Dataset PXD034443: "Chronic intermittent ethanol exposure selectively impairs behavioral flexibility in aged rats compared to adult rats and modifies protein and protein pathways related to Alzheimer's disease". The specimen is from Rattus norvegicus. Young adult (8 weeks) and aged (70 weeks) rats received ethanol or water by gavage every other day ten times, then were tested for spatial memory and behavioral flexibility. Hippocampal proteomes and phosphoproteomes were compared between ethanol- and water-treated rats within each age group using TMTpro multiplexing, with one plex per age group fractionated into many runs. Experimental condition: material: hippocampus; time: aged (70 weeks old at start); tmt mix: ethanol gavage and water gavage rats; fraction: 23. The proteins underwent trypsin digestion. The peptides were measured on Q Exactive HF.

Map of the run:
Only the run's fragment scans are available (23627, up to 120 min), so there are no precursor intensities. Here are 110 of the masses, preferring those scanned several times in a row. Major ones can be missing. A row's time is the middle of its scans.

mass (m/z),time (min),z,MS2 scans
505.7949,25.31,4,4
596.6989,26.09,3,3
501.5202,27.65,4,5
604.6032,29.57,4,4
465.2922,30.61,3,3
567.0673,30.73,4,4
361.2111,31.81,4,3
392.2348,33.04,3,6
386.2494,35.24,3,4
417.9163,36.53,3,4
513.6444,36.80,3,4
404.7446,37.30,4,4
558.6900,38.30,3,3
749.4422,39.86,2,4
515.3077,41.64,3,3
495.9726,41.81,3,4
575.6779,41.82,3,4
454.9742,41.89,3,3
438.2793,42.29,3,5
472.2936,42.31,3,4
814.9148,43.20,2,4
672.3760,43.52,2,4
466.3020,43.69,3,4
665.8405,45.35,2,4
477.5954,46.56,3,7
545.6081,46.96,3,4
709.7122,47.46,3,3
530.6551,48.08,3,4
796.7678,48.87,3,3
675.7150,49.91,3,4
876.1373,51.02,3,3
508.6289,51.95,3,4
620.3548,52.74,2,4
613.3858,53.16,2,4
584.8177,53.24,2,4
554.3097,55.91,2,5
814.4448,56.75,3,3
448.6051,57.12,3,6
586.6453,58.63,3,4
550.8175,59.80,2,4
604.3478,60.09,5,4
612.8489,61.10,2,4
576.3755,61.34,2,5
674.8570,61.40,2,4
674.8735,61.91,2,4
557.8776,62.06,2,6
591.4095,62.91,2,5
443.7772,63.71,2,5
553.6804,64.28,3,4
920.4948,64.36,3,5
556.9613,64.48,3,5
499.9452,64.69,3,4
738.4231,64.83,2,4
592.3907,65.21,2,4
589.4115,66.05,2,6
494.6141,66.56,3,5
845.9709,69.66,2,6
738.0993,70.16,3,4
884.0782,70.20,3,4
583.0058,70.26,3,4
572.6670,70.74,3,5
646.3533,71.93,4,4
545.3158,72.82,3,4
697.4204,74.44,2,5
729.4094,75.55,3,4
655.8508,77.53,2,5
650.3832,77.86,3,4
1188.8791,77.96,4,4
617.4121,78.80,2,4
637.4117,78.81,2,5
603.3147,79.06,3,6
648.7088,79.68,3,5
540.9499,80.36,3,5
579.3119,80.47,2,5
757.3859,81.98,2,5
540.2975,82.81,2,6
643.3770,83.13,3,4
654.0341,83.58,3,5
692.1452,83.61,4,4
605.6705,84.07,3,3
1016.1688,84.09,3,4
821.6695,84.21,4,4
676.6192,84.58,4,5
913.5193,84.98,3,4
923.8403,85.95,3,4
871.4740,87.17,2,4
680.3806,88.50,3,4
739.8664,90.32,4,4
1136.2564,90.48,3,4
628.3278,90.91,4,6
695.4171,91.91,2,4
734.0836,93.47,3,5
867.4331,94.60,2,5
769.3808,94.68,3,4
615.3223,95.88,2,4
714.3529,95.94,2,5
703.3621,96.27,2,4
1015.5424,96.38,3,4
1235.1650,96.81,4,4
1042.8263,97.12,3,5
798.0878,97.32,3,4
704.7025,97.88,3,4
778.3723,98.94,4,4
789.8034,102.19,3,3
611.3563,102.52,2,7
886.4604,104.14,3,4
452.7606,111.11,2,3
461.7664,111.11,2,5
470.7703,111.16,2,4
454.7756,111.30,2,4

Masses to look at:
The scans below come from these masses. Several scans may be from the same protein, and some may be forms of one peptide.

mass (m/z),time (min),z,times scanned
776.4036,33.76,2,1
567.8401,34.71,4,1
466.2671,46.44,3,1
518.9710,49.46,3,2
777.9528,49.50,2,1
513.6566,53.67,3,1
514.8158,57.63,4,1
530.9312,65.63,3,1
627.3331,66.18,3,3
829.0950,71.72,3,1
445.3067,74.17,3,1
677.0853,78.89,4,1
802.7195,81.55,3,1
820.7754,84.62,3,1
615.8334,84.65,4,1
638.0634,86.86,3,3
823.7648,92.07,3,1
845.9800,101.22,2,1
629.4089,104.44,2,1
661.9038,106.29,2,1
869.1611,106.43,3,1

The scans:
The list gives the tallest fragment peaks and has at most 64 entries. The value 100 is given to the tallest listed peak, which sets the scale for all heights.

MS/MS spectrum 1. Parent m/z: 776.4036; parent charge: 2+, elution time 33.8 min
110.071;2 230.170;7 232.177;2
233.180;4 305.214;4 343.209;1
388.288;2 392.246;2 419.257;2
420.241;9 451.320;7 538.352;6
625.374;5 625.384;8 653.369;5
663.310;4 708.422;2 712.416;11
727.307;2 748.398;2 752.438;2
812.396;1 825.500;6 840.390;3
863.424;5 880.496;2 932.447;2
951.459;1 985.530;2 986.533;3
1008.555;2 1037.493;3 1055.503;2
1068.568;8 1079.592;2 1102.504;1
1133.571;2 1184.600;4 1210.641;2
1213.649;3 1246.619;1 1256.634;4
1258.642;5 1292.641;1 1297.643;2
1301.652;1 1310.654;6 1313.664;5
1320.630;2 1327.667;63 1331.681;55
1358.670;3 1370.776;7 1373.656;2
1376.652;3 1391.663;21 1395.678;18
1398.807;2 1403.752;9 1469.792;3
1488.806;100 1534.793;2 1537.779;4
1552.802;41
Proposed sequence: [TMTpro]-DM[Oxidation]C[Carbamidomethyl]LSSSK[TMTpro]
Match confidence: strong, 90%
Other contenders: n/a
From: Synaptic vesicle glycoprotein 2B (Sv2b, Q63564)
Identified fragments: 305.214 (whole tag); 392.246 (a(1)); 420.241 (b(1)); 451.320 (y(1)); 538.352 (y(2)); 625.384 (y(3)); 663.310 (b(3)-CH4SO); 712.416 (y(4)); 727.307 (b(3)); 812.396 (a(4)); 825.500 (y(5)); 840.390 (b(4)); 863.424 (b(5)-CH4SO); 985.530 (y(6)); 986.533 (y(6) iso1); 1037.493 (b(7)-CH4SO); 1068.568 (y(7)-CH4SO)

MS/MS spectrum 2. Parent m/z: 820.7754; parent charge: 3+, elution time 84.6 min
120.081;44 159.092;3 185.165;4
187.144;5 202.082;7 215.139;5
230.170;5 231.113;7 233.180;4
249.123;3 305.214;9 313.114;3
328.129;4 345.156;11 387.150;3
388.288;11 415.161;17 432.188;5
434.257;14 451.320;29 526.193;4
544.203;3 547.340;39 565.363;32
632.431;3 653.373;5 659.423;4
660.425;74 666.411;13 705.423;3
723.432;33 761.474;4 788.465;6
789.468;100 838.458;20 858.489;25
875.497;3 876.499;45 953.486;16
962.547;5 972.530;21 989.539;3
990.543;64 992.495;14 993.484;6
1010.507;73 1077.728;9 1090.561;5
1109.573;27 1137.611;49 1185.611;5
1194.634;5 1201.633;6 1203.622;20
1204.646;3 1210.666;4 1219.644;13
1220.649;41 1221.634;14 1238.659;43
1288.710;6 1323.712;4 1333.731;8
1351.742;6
Proposed sequence: [TMTpro]-ELLESNFTLVGDDGTNK[TMTpro]
Match confidence: very strong, 99%
Other contenders: n/a
From: PAT complex subunit CCDC47 (Ccdc47, Q5U2X6)
Identified fragments: 120.081 (immonium F); 187.144 (internal-TL-CO); 202.082 (internal-SN); 215.139 (internal-TL); 231.113 (internal-FT-H2O); 249.123 (internal-FT); 305.214 (whole tag); 387.150 (internal-VGDD); 434.257 (b(1)); 451.320 (y(1)); 547.340 (b(2)); 565.363 (y(2)); 632.431 (a(3)); 660.425 (b(3)); 666.411 (y(3)); 705.423 (y(4)-H2O); 723.432 (y(4)); 761.474 (a(4)); 789.468 (b(4)); 838.458 (y(5)); 858.489 (b(5)-H2O); 876.499 (b(5)); 953.486 (y(6)); 962.547 (a(6)); 972.530 (b(6)-H2O); 990.543 (b(6)); 992.495 (y(7)-H2O); 993.484 (y(7)-NH3); 1010.507 (y(7)); 1109.573 (y(8)); 1137.611 (b(7)); 1204.646 (y(9)-H2O); 1210.666 (a(8)); 1220.649 (b(8)-H2O); 1221.634 (b(8)-NH3); 1238.659 (b(8)); 1323.712 (y(10)); 1333.731 (b(9)-H2O); 1351.742 (b(9))

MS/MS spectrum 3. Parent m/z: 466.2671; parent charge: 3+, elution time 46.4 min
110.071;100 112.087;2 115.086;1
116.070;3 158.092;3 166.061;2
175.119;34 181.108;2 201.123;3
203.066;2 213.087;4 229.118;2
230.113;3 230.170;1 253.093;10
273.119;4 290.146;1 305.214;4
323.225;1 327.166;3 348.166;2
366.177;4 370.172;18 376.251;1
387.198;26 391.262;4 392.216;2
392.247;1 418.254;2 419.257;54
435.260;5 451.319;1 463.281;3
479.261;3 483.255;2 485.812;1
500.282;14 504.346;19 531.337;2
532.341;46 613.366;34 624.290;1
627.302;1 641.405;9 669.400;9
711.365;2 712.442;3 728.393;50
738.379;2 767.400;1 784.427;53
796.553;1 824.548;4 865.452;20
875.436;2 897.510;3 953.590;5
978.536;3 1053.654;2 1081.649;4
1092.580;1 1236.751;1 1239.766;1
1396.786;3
Proposed sequence: [TMTpro]-NIHDIIPDR
Match confidence: very strong, 99%
Other contenders: n/a
From: Mineralization regulator ANKH (Ankh, P58366)
Identified fragments: 110.071 (immonium H); 112.087 (immonium R-NH3); 158.092 (y(1)-NH3); 175.119 (y(1)); 201.123 (internal-DI-CO); 213.087 (internal-PD); 229.118 (internal-DI); 253.093 (internal-HD); 273.119 (y(2)-NH3); 290.146 (y(2)); 305.214 (whole tag); 366.177 (internal-IHD); 370.172 (y(3)-NH3); 387.198 (y(3)); 391.262 (a(1)); 419.257 (b(1)); 479.261 (internal-IHDI); 483.255 (y(4)-NH3); 500.282 (y(4)); 504.346 (a(2)); 532.341 (b(2)); 613.366 (y(5)); 641.405 (a(3)); 669.400 (b(3)); 711.365 (y(6)-NH3); 728.393 (y(6)); 767.400 (b(4)-NH3); 784.427 (b(4)); 865.452 (y(7)); 897.510 (b(5)); 978.536 (y(8)); 1396.786 (parent)

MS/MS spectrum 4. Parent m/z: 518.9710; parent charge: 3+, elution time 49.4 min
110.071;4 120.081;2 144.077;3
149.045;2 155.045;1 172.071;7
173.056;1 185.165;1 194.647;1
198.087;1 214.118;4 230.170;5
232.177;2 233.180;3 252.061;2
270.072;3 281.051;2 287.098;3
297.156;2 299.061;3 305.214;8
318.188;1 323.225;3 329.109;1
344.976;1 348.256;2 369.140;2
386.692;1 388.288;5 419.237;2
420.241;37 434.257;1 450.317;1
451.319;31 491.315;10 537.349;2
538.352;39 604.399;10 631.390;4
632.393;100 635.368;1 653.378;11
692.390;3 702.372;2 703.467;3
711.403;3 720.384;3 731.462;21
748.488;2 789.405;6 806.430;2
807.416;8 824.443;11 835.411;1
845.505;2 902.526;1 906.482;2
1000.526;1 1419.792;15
Proposed sequence: [TMTpro]-DVLVNGDSK[TMTpro]
Match confidence: very strong, 99%
Other contenders: n/a
From: Serine/threonine-protein kinase MRCK alpha (Cdc42bpa, O54874)
Identified fragments: 144.077 (internal-NG-CO); 172.071 (internal-NG); 173.056 (internal-GD); 214.118 (internal-VN); 287.098 (internal-NGD); 305.214 (whole tag); 318.188 (y(3)-H2O++); 420.241 (b(1)); 451.319 (y(1)); 491.315 (a(2)); 538.352 (y(2)); 604.399 (a(3)); 632.393 (b(3)); 635.368 (y(3)-H2O); 653.378 (y(3)); 692.390 (y(4)-H2O); 703.467 (a(4)); 731.462 (b(4)); 806.430 (y(5)-H2O); 807.416 (y(5)-NH3); 824.443 (y(5)); 845.505 (b(5)); 902.526 (b(6)); 906.482 (y(6)-NH3); 1000.526 (b(7)-NH3)

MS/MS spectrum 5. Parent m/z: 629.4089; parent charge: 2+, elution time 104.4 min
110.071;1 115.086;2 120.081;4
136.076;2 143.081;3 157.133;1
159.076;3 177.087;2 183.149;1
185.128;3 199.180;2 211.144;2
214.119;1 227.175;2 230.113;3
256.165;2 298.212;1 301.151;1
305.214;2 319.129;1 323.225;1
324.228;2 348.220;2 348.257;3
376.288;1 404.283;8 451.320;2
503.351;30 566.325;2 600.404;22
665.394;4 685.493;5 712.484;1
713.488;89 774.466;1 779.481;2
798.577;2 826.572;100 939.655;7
Proposed sequence: [TMTpro]-VVPILLAAAS
Match confidence: very strong, 99%
Other contenders: n/a
From: Synaptic vesicle glycoprotein 2B (Sv2b, Q63564)
Identified fragments: 115.086 (internal-AA-CO); 143.081 (internal-AA); 157.133 (internal-LA-CO); 159.076 (y(2)-H2O); 177.087 (y(2)); 183.149 (internal-PI-CO); 185.128 (internal-LA); 199.180 (internal-IL-CO); 211.144 (internal-PI); 214.119 (internal-AAA); 227.175 (internal-IL); 230.113 (y(3)-H2O); 256.165 (internal-LAA); 298.212 (internal-LLA); 301.151 (y(4)-H2O); 305.214 (whole tag); 324.228 (internal-PIL); 376.288 (a(1)); 404.283 (b(1)); 503.351 (b(2)); 600.404 (b(3)); 685.493 (a(4)); 713.488 (b(4)); 798.577 (a(5)); 826.572 (b(5)); 939.655 (b(6))

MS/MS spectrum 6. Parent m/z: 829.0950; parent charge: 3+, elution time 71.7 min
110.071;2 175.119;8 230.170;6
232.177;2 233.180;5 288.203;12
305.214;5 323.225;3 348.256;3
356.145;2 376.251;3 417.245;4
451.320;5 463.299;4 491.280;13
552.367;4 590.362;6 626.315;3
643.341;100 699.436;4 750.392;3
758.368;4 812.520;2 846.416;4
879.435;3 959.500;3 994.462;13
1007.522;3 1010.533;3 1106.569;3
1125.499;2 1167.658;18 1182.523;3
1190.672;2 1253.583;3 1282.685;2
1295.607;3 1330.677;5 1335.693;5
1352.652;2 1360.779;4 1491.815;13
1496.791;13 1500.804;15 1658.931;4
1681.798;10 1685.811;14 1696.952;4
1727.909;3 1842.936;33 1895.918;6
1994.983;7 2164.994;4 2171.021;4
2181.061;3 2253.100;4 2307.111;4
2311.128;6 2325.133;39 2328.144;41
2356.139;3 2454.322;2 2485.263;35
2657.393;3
Proposed sequence: [TMTpro]-WVC[Carbamidomethyl]EDMGLK[TMTpro]DPEELR
Match confidence: very strong, 99%
Other contenders: n/a
From: Transmembrane protein 132A (Tmem132a, Q80WF4)
Identified fragments: 175.119 (y(1)); 288.203 (y(2)); 305.214 (whole tag); 356.145 (internal-PEE); 417.245 (y(3)); 463.299 (a(1)); 590.362 (b(2)); 626.315 (y(5)-NH3); 643.341 (y(5)); 750.392 (b(3)); 758.368 (y(6)); 879.435 (b(4)); 994.462 (b(5)); 1125.499 (b(6)); 1182.523 (b(7)); 1190.672 (y(7)); 1295.607 (b(8)); 1360.779 (y(9)); 1491.815 (y(10)); 1727.909 (b(9)); 1842.936 (b(10)); 1895.918 (y(13)); 1994.983 (y(14)); 2181.061 (b(13)-NH3); 2485.263 (parent)

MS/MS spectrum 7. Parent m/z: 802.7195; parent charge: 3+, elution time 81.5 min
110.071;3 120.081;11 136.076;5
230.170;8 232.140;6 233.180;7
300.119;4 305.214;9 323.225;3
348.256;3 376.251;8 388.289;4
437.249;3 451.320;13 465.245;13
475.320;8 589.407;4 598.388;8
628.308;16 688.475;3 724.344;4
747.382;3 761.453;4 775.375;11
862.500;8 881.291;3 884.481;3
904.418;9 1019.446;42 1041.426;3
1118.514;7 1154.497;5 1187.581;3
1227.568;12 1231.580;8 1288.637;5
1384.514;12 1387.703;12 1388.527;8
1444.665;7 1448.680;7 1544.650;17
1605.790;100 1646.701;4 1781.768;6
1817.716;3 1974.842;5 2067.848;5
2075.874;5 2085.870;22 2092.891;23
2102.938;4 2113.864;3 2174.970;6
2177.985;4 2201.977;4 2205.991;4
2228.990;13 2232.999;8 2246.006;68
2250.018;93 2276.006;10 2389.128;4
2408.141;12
Proposed sequence: [TMTpro]-C[Carbamidomethyl]YFEDVTSTDTYFK[TMTpro] with a sodium ion in place of a proton (+21.982 Da) (unlocalised)
Match confidence: strong, 90%
Other contenders: n/a
From: Synaptic vesicle glycoprotein 2B (Sv2b, Q63564)
Identified fragments: 120.081 (immonium F); 136.076 (immonium Y); 305.214 (whole tag); 437.249 (a(1)); 451.320 (y(1)); 465.245 (b(1)); 598.388 (y(2)); 628.308 (b(2)); 747.382 (a(3)); 761.453 (y(3)); 775.375 (b(3)); 862.500 (y(4)); 904.418 (b(4)); 1019.446 (b(5)); 1118.514 (b(6)); 1187.581 (y(7)); 1288.637 (y(8)); 1387.703 (y(9)); 1544.650 (b(10))

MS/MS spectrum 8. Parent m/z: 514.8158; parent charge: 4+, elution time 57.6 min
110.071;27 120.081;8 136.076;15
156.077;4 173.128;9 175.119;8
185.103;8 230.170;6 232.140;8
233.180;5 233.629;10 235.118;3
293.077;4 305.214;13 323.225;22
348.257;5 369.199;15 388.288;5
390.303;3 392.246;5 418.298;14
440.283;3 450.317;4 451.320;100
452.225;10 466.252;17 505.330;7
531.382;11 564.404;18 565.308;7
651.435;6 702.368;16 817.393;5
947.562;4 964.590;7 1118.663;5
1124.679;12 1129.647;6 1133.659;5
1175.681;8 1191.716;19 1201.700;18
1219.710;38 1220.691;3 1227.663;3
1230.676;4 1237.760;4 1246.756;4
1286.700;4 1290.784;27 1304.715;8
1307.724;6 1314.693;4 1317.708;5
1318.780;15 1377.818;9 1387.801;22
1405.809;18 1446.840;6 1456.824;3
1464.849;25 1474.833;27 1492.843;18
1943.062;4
Proposed sequence: [TMTpro]-LLYNRPGTVSSLK[TMTpro]
Match confidence: very strong, 99%
Other contenders: n/a
From: Protein DEK (Dek, Q6AXS3)
Identified fragments: 136.076 (immonium Y); 305.214 (whole tag); 390.303 (a(1)); 418.298 (b(1)); 451.320 (y(1)); 531.382 (b(2)); 564.404 (y(2)); 651.435 (y(3)); 947.562 (b(5)-NH3); 964.590 (b(5)); 1118.663 (b(7)); 1191.716 (a(8)); 1201.700 (b(8)-H2O); 1219.710 (b(8)); 1290.784 (a(9)); 1318.780 (b(9)); 1377.818 (a(10)); 1387.801 (b(10)-H2O); 1405.809 (b(10)); 1464.849 (a(11)); 1474.833 (b(11)-H2O); 1492.843 (b(11))

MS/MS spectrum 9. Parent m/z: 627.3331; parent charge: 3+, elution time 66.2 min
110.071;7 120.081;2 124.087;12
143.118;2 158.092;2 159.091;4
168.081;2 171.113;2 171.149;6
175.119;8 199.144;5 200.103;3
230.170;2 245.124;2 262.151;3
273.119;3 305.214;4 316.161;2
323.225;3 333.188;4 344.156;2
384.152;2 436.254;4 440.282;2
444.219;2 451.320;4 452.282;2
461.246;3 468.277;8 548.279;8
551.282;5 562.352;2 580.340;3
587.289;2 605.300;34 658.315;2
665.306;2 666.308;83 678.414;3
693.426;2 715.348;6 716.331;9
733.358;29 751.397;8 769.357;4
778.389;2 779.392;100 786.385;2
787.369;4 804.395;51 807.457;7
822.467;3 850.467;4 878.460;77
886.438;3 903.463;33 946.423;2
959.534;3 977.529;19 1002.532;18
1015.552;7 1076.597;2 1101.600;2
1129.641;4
Proposed sequence: [TMTpro]-MDDIVVVAQGSQASR
Match confidence: very strong, 99%
Other contenders: n/a
From: BLOC-1-related complex subunit 5 (Borcs5, F7EXS9)
Identified fragments: 143.118 (internal-VA-CO); 158.092 (y(1)-NH3); 171.113 (internal-VA); 171.149 (internal-VV-CO); 175.119 (y(1)); 199.144 (internal-VV); 200.103 (internal-AQ); 245.124 (y(2)-NH3); 262.151 (y(2)); 273.119 (internal-QGS); 305.214 (whole tag); 316.161 (y(3)-NH3); 333.188 (y(3)); 344.156 (internal-AQGS); 436.254 (b(1)); 444.219 (y(4)-NH3); 461.246 (y(4)); 548.279 (y(5)); 551.282 (b(2)); 587.289 (y(6)-H2O); 605.300 (y(6)); 666.308 (b(3)); 715.348 (y(7)-H2O); 716.331 (y(7)-NH3); 733.358 (y(7)); 751.397 (a(4)); 779.392 (b(4)); 786.385 (y(8)-H2O); 787.369 (y(8)-NH3); 804.395 (y(8)); 850.467 (a(5)); 878.460 (b(5)); 886.438 (y(9)-NH3); 903.463 (y(9)); 977.529 (b(6)); 1002.532 (y(10)); 1076.597 (b(7)); 1101.600 (y(11))

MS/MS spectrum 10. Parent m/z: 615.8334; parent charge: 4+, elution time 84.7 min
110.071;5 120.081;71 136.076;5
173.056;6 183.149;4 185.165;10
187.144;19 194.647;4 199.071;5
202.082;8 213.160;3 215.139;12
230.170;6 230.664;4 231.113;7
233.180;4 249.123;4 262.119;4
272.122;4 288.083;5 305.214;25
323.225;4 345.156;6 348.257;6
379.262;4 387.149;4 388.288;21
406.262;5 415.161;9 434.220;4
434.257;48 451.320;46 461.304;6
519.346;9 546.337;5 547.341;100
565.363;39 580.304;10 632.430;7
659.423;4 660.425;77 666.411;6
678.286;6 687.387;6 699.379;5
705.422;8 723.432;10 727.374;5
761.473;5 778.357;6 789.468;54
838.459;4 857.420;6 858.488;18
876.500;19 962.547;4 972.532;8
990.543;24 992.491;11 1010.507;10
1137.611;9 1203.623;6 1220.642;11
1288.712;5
Same neutral mass as scan 2, in a different charge state and at about the same time. Shared peaks include scan 2's b(6), b(7), y(1), y(2), y(3), y(4), y(5) and y(7).
Proposed sequence: [TMTpro]-ELLESNFTLVGDDGTNK[TMTpro]
Match confidence: very strong, 99%
Other contenders: n/a
From: PAT complex subunit CCDC47 (Ccdc47, Q5U2X6)
Identified fragments: 120.081 (immonium F); 173.056 (internal-GD); 185.165 (internal-LV-CO); 187.144 (internal-TL-CO); 202.082 (internal-SN); 213.160 (internal-LV); 215.139 (internal-TL); 231.113 (internal-FT-H2O); 249.123 (internal-FT); 262.119 (internal-NF); 272.122 (internal-VGD); 288.083 (internal-GDD); 305.214 (whole tag); 387.149 (internal-VGDD); 406.262 (a(1)); 434.257 (b(1)); 451.320 (y(1)); 519.346 (a(2)); 547.341 (b(2)); 565.363 (y(2)); 632.430 (a(3)); 660.425 (b(3)); 666.411 (y(3)); 705.422 (y(4)-H2O); 723.432 (y(4)); 727.374 (y(11)-NH3++); 761.473 (a(4)); 789.468 (b(4)); 838.459 (y(5)); 858.488 (b(5)-H2O); 876.500 (b(5)); 962.547 (a(6)); 972.532 (b(6)-H2O); 990.543 (b(6)); 992.491 (y(7)-H2O); 1010.507 (y(7)); 1137.611 (b(7)); 1220.642 (b(8)-H2O)

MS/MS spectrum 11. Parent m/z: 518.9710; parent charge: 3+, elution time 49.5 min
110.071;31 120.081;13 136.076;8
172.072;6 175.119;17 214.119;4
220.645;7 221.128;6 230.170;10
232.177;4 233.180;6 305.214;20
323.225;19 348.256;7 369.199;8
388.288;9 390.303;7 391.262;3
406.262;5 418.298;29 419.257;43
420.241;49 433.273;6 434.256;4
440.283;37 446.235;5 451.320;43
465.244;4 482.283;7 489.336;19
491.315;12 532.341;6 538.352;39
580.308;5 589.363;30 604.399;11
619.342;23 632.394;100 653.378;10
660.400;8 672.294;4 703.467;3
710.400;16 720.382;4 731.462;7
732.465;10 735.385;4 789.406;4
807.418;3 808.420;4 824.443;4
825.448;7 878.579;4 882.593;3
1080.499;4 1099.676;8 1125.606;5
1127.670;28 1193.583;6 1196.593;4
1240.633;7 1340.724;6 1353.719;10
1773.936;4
The same precursor as scan 4 and at about the same time. Recurring here: scan 4's b(1), b(3), b(4), y(1), y(2), y(3) and y(5).
Proposed sequence: [TMTpro]-DVLVNGDSK[TMTpro]
Match confidence: very strong, 99%
Other contenders: n/a
From: Serine/threonine-protein kinase MRCK alpha (Cdc42bpa, O54874)
Identified fragments: 305.214 (whole tag); 420.241 (b(1)); 451.320 (y(1)); 491.315 (a(2)); 538.352 (y(2)); 604.399 (a(3)); 632.394 (b(3)); 653.378 (y(3)); 703.467 (a(4)); 710.400 (y(4)); 731.462 (b(4)); 807.418 (y(5)-NH3); 824.443 (y(5))

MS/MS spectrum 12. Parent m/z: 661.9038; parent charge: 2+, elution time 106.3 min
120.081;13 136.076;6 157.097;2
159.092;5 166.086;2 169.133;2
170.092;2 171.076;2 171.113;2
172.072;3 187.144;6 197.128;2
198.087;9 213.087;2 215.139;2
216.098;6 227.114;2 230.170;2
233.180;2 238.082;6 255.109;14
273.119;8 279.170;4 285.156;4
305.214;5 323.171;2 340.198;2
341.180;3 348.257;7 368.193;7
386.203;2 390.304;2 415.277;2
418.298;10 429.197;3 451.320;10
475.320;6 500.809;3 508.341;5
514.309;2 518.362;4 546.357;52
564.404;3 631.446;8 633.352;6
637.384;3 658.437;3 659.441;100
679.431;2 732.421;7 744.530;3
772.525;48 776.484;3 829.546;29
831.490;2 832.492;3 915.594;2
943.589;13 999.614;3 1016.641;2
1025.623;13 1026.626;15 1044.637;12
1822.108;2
Proposed sequence: [TMTpro]-LGAILGNTIF
Match confidence: very strong, 99%
Other contenders: n/a
From: Synaptic vesicle glycoprotein 2B (Sv2b, Q63564)
Identified fragments: 120.081 (immonium F); 166.086 (y(1)); 171.113 (internal-LG); 172.072 (internal-GN); 187.144 (internal-TI-CO); 197.128 (internal-TI-H2O); 198.087 (internal-NT-H2O); 215.139 (internal-TI); 216.098 (internal-NT); 255.109 (internal-GNT-H2O); 273.119 (internal-GNT); 279.170 (y(2)); 285.156 (internal-LGN); 305.214 (whole tag); 386.203 (internal-LGNT); 390.304 (a(1)); 418.298 (b(1)); 475.320 (b(2)); 518.362 (a(3)); 546.357 (b(3)); 631.446 (a(4)); 659.441 (b(4)); 744.530 (a(5)); 772.525 (b(5)); 829.546 (b(6)); 915.594 (a(7)); 943.589 (b(7)); 1016.641 (a(8)); 1026.626 (b(8)-H2O); 1044.637 (b(8))

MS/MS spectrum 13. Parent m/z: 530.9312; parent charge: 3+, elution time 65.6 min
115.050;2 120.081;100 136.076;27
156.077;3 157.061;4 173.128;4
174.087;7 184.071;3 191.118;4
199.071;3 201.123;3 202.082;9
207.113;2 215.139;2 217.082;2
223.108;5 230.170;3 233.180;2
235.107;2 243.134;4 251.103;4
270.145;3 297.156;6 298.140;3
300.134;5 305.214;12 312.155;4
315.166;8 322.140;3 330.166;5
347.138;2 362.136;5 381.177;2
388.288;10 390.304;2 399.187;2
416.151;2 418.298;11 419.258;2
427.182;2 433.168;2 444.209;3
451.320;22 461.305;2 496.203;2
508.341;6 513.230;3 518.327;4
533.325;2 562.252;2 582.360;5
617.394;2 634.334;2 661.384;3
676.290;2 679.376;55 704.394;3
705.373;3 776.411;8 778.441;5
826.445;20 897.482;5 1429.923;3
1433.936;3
Proposed sequence: no reliable match

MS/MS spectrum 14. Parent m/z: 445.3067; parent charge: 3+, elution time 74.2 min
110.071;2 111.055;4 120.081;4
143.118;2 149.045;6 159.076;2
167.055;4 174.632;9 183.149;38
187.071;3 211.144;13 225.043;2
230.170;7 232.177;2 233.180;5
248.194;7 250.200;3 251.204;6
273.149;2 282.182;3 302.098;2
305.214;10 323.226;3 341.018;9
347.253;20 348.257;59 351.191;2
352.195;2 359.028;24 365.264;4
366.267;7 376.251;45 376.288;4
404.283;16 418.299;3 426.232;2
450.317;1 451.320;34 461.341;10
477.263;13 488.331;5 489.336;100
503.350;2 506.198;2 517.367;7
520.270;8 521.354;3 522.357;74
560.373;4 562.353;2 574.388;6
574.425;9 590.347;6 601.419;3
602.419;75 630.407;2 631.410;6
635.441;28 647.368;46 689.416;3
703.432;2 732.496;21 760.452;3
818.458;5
Proposed sequence: [TMTpro]-ALIPLAK[TMTpro]
Match confidence: very strong, 98%
Other contenders: n/a
From: Transmembrane protein 132A (Tmem132a, Q80WF4)
Identified fragments: 183.149 (internal-IP-CO); 211.144 (internal-IP); 282.182 (internal-PLA); 305.214 (whole tag); 348.257 (a(1)); 376.251 (b(1)); 451.320 (y(1)); 461.341 (a(2)); 489.336 (b(2)); 522.357 (y(2)); 574.425 (a(3)); 602.419 (b(3)); 635.441 (y(3)); 732.496 (y(4))

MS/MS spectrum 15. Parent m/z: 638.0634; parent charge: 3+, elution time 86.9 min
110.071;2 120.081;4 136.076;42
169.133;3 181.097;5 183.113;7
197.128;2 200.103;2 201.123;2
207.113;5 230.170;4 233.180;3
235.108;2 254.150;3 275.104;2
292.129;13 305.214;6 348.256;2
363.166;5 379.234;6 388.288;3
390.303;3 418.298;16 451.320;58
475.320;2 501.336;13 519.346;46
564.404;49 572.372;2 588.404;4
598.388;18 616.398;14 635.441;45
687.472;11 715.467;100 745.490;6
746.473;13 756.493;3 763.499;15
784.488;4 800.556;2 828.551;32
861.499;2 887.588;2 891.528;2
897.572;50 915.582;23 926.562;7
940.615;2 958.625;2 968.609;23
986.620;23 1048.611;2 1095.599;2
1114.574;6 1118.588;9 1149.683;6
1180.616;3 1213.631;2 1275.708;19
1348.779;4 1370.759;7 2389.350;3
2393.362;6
Proposed sequence: [TMTpro]-ITPVLSAYQALK[TMTpro]
Match confidence: very strong, 99%
Other contenders: n/a
From: Tripartite motif-containing protein 46 (Trim46, A0A0G2JXN2)
Identified fragments: 136.076 (immonium Y); 169.133 (internal-PV-CO); 183.113 (internal-LS-H2O); 197.128 (internal-PV); 200.103 (internal-QA); 201.123 (internal-LS); 207.113 (internal-AY-CO); 235.108 (internal-AY); 292.129 (internal-YQ); 305.214 (whole tag); 363.166 (internal-AYQ); 390.303 (a(1)); 418.298 (b(1)); 451.320 (y(1)); 501.336 (b(2)-H2O); 519.346 (b(2)); 564.404 (y(2)); 588.404 (a(3)); 598.388 (b(3)-H2O); 616.398 (b(3)); 635.441 (y(3)); 687.472 (a(4)); 715.467 (b(4)); 745.490 (y(4)-H2O); 746.473 (y(4)-NH3); 763.499 (y(4)); 800.556 (a(5)); 828.551 (b(5)); 887.588 (a(6)); 897.572 (b(6)-H2O); 915.582 (b(6)); 926.562 (y(5)); 958.625 (a(7)); 968.609 (b(7)-H2O); 986.620 (b(7)); 1149.683 (b(8)); 1348.779 (b(10))

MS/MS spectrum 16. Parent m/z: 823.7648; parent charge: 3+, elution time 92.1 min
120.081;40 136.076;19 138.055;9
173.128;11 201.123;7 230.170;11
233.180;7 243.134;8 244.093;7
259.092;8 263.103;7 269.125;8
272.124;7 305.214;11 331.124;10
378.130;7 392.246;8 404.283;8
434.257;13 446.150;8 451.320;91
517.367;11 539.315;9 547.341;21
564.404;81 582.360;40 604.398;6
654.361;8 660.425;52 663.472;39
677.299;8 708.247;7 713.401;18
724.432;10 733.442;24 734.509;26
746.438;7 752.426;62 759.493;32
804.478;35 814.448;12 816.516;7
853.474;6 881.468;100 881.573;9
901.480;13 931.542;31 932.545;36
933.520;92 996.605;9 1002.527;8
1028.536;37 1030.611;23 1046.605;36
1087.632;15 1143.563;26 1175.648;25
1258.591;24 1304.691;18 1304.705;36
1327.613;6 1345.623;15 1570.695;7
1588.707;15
Proposed sequence: [TMTpro]-VISEAELEEYTSTMMK[TMTpro]
Match confidence: very strong, 99%
Other contenders: n/a
From: Secretagogin (Scgn, F1LN07)
Identified fragments: 136.076 (immonium Y); 305.214 (whole tag); 404.283 (b(1)); 451.320 (y(1)); 517.367 (b(2)); 582.360 (y(2)); 604.398 (b(3)); 713.401 (y(3)); 733.442 (b(4)); 804.478 (b(5)); 814.448 (y(4)); 901.480 (y(5)); 933.520 (b(6)); 1002.527 (y(6)); 1046.605 (b(7)); 1175.648 (b(8)); 1304.691 (b(9))

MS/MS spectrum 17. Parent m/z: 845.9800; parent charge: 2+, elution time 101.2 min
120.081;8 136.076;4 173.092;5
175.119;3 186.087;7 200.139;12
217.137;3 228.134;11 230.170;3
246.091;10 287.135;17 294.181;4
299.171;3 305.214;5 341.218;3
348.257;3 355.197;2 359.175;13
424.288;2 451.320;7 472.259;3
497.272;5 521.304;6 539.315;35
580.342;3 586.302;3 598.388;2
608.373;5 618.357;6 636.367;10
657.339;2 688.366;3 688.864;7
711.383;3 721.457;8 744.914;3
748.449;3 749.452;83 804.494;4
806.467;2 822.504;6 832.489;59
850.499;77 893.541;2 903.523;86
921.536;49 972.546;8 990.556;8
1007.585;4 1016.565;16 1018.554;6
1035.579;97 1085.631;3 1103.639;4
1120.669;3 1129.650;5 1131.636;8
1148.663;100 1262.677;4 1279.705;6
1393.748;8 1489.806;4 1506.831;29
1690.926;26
Proposed sequence: no confident match

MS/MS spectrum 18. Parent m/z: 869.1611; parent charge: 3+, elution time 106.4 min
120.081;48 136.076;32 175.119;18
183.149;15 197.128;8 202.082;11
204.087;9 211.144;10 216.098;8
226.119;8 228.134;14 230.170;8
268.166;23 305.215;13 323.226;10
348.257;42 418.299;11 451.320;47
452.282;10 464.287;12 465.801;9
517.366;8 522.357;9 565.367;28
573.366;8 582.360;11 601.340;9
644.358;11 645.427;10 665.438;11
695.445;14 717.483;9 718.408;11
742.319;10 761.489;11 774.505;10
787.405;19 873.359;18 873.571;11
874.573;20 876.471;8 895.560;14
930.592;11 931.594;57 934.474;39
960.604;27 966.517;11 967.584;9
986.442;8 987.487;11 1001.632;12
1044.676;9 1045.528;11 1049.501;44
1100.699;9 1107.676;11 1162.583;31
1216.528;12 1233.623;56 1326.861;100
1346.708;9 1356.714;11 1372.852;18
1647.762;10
Proposed sequence: [TMTpro]-FLVPLGITNIAIDFGEQALNR
Match confidence: very strong, 99%
Other contenders: n/a
From: Mineralization regulator ANKH (Ankh, P58366)
Identified fragments: 120.081 (immonium F); 175.119 (y(1)); 268.166 (internal-PLG); 305.215 (whole tag); 452.282 (b(1)); 565.367 (b(2)); 601.340 (y(5)); 761.489 (b(4)); 787.405 (y(7)); 874.573 (b(5)); 931.594 (b(6)); 934.474 (y(8)); 1044.676 (b(7)); 1049.501 (y(9)); 1162.583 (y(10)); 1233.623 (y(11)); 1346.708 (y(12)); 1372.852 (b(10))

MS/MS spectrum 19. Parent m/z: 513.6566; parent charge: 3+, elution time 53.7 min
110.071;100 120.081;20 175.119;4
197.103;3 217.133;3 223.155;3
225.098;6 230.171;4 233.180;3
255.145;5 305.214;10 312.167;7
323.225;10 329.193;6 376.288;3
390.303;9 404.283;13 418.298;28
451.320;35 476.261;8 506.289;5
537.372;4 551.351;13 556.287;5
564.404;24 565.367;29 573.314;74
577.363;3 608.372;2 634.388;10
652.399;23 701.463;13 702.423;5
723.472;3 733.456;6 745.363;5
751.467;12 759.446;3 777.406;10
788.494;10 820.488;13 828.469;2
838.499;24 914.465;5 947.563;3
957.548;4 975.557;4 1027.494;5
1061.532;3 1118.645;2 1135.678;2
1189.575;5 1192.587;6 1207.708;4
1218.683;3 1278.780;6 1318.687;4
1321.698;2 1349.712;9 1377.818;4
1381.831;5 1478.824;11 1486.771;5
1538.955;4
Proposed sequence: [TMTpro]-VFTVSHIK[TMTpro]
Match confidence: very strong, 99%
Other contenders: n/a
From: Synaptic vesicle glycoprotein 2B (Sv2b, Q63564)
Identified fragments: 110.071 (immonium H); 120.081 (immonium F); 197.103 (internal-SH-CO); 225.098 (internal-SH); 305.214 (whole tag); 376.288 (a(1)); 404.283 (b(1)); 451.320 (y(1)); 551.351 (b(2)); 564.404 (y(2)); 634.388 (b(3)-H2O); 652.399 (b(3)); 701.463 (y(3)); 723.472 (a(4)); 733.456 (b(4)-H2O); 751.467 (b(4)); 788.494 (y(4)); 820.488 (b(5)-H2O); 838.499 (b(5)); 947.563 (a(6)); 957.548 (b(6)-H2O); 975.557 (b(6)); 1118.645 (y(7)-NH3); 1135.678 (y(7)); 1538.955 (parent)

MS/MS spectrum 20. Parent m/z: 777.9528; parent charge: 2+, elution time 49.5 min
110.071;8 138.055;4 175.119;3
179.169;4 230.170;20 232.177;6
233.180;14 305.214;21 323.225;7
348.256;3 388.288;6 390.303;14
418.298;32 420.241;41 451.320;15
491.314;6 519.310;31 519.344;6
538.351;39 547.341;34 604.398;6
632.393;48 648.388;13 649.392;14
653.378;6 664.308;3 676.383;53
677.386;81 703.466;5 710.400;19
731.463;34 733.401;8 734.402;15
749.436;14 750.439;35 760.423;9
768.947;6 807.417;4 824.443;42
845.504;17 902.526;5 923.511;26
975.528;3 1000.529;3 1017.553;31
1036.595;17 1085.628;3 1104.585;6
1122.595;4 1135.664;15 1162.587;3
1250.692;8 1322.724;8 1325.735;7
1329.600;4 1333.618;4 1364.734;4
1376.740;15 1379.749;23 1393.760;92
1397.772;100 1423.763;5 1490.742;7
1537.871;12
The same neutral mass as scan 4, in a different charge state and at about the same time. The peaks in common include scan 4's b(3), b(4), b(5), b(6), y(1), y(2), y(3) and y(5).
Proposed sequence: [TMTpro]-DVLVNGDSK[TMTpro]
Match confidence: very strong, 99%
Other contenders: n/a
From: Serine/threonine-protein kinase MRCK alpha (Cdc42bpa, O54874)
Identified fragments: 305.214 (whole tag); 420.241 (b(1)); 451.320 (y(1)); 491.314 (a(2)); 519.310 (b(2)); 538.351 (y(2)); 604.398 (a(3)); 632.393 (b(3)); 653.378 (y(3)); 703.466 (a(4)); 710.400 (y(4)); 731.463 (b(4)); 768.947 (parent-H2O++); 807.417 (y(5)-NH3); 824.443 (y(5)); 845.504 (b(5)); 902.526 (b(6)); 923.511 (y(6)); 1000.529 (b(7)-NH3); 1017.553 (b(7)); 1036.595 (y(7)); 1104.585 (b(8)); 1135.664 (y(8))

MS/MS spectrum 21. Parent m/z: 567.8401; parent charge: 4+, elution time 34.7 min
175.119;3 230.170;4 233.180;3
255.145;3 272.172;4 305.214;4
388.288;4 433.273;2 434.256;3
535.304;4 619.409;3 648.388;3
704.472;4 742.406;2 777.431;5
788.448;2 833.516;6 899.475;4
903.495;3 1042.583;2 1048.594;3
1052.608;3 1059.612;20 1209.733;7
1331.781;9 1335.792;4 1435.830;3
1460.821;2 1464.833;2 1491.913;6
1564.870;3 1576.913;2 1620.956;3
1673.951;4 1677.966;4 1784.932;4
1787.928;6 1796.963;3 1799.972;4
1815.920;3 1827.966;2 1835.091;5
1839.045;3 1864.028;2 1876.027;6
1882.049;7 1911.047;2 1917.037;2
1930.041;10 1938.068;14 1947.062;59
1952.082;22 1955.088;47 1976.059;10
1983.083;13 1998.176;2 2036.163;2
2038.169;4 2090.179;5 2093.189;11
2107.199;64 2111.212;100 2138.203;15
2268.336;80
Proposed sequence: [TMTpro]-ETIEK[TMTpro]PEEK[TMTpro]PR
Match confidence: strong, 90%
Other contenders: n/a
From: Proline-rich coiled-coil 2C (Prrc2c, A0ABK0LXS5)
Identified fragments: 175.119 (y(1)); 255.145 (y(2)-NH3); 272.172 (y(2)); 305.214 (whole tag); 434.256 (b(1)); 535.304 (b(2)); 648.388 (b(3)); 704.472 (y(3)); 777.431 (b(4)); 833.516 (y(4)); 1042.583 (y(6)-NH3); 1059.612 (y(6)); 1209.733 (b(5)); 1435.830 (b(7)); 1491.913 (y(7)); 1564.870 (b(8)); 1620.956 (y(8)); 1835.091 (y(10)); 2268.336 (parent)

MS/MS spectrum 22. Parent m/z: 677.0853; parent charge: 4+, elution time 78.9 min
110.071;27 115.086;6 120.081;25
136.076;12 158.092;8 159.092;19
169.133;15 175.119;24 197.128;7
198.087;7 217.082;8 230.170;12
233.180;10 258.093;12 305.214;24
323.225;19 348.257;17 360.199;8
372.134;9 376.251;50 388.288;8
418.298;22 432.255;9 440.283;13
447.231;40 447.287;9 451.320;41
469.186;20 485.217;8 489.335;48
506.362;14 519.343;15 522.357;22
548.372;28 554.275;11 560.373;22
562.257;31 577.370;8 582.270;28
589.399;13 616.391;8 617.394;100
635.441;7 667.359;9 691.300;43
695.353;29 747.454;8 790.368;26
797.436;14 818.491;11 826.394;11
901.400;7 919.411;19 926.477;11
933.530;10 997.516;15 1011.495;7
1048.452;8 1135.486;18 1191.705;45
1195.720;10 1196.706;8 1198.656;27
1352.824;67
Proposed sequence: [TMTpro]-ALQPPC[Carbamidomethyl]NLLMQSEEVEDSGGAR
Match confidence: very strong, 99%
Other contenders: n/a
From: Long-chain-fatty-acid--CoA ligase 6 (Acsl6, P33124)
Identified fragments: 158.092 (y(1)-NH3); 175.119 (y(1)); 305.214 (whole tag); 348.257 (a(1)); 360.199 (y(4)); 372.134 (internal-PC[Carbamidomethyl]N); 376.251 (b(1)); 447.231 (y(5)); 469.186 (internal-PPC[Carbamidomethyl]N); 485.217 (internal-PC[Carbamidomethyl]NL); 489.335 (b(2)); 562.257 (y(6)); 582.270 (internal-PPC[Carbamidomethyl]NL); 589.399 (a(3)); 617.394 (b(3)); 691.300 (y(7)); 695.353 (internal-PPC[Carbamidomethyl]NLL); 790.368 (y(8)); 901.400 (y(9)-H2O); 919.411 (y(9)); 1048.452 (y(10)); 1135.486 (y(11)); 1198.656 (b(8))

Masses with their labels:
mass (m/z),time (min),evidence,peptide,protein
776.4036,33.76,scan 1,[TMTpro]-DM[Oxidation]C[Carbamidomethyl]LSSSK[TMTpro],Sv2b
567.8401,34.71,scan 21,[TMTpro]-ETIEK[TMTpro]PEEK[TMTpro]PR,Prrc2c
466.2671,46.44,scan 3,[TMTpro]-NIHDIIPDR,Ankh
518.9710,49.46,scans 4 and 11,[TMTpro]-DVLVNGDSK[TMTpro],Cdc42bpa
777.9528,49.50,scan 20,[TMTpro]-DVLVNGDSK[TMTpro],Cdc42bpa
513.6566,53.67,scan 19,[TMTpro]-VFTVSHIK[TMTpro],Sv2b
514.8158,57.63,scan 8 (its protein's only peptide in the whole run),[TMTpro]-LLYNRPGTVSSLK[TMTpro],Dek (rests on one peptide)
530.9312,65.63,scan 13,not assigned,-
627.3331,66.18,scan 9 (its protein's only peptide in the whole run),[TMTpro]-MDDIVVVAQGSQASR,Borcs5 (rests on one peptide)
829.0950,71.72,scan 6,[TMTpro]-WVC[Carbamidomethyl]EDMGLK[TMTpro]DPEELR,Tmem132a
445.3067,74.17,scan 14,[TMTpro]-ALIPLAK[TMTpro],Tmem132a
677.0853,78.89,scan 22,[TMTpro]-ALQPPC[Carbamidomethyl]NLLMQSEEVEDSGGAR,Acsl6
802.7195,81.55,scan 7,"[TMTpro]-C[Carbamidomethyl]YFEDVTSTDTYFK[TMTpro] and a sodium ion in place of a proton (+21.982 Da), position not fixed by the fragments",Sv2b
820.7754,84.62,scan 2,[TMTpro]-ELLESNFTLVGDDGTNK[TMTpro],Ccdc47
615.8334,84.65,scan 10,[TMTpro]-ELLESNFTLVGDDGTNK[TMTpro],Ccdc47
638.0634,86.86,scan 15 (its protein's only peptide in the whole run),[TMTpro]-ITPVLSAYQALK[TMTpro],Trim46 (rests on one peptide)
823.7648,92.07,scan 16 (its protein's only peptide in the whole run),[TMTpro]-VISEAELEEYTSTMMK[TMTpro],Scgn (rests on one peptide)
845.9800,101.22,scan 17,not assigned,-
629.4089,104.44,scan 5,[TMTpro]-VVPILLAAAS,Sv2b
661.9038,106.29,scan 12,[TMTpro]-LGAILGNTIF,Sv2b
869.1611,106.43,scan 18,[TMTpro]-FLVPLGITNIAIDFGEQALNR,Ankh

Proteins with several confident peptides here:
- Scans 1, 5, 7, 12 and 19: 5 peptides of Synaptic vesicle glycoprotein 2B (Sv2b, Q63564). These scans cover residues 139-146, 334-341, 477-490, 636-645 and 654-663 of its 683 residues.
- Scans 3 and 18: 2 peptides of Mineralization regulator ANKH (Ankh, P58366). These scans cover residues 16-36 and 215-223 of its 492 residues.
- Scans 6 and 14: 2 peptides of Transmembrane protein 132A (Tmem132a, Q80WF4). These scans cover residues 394-400 and 997-1011 of its 1021 residues.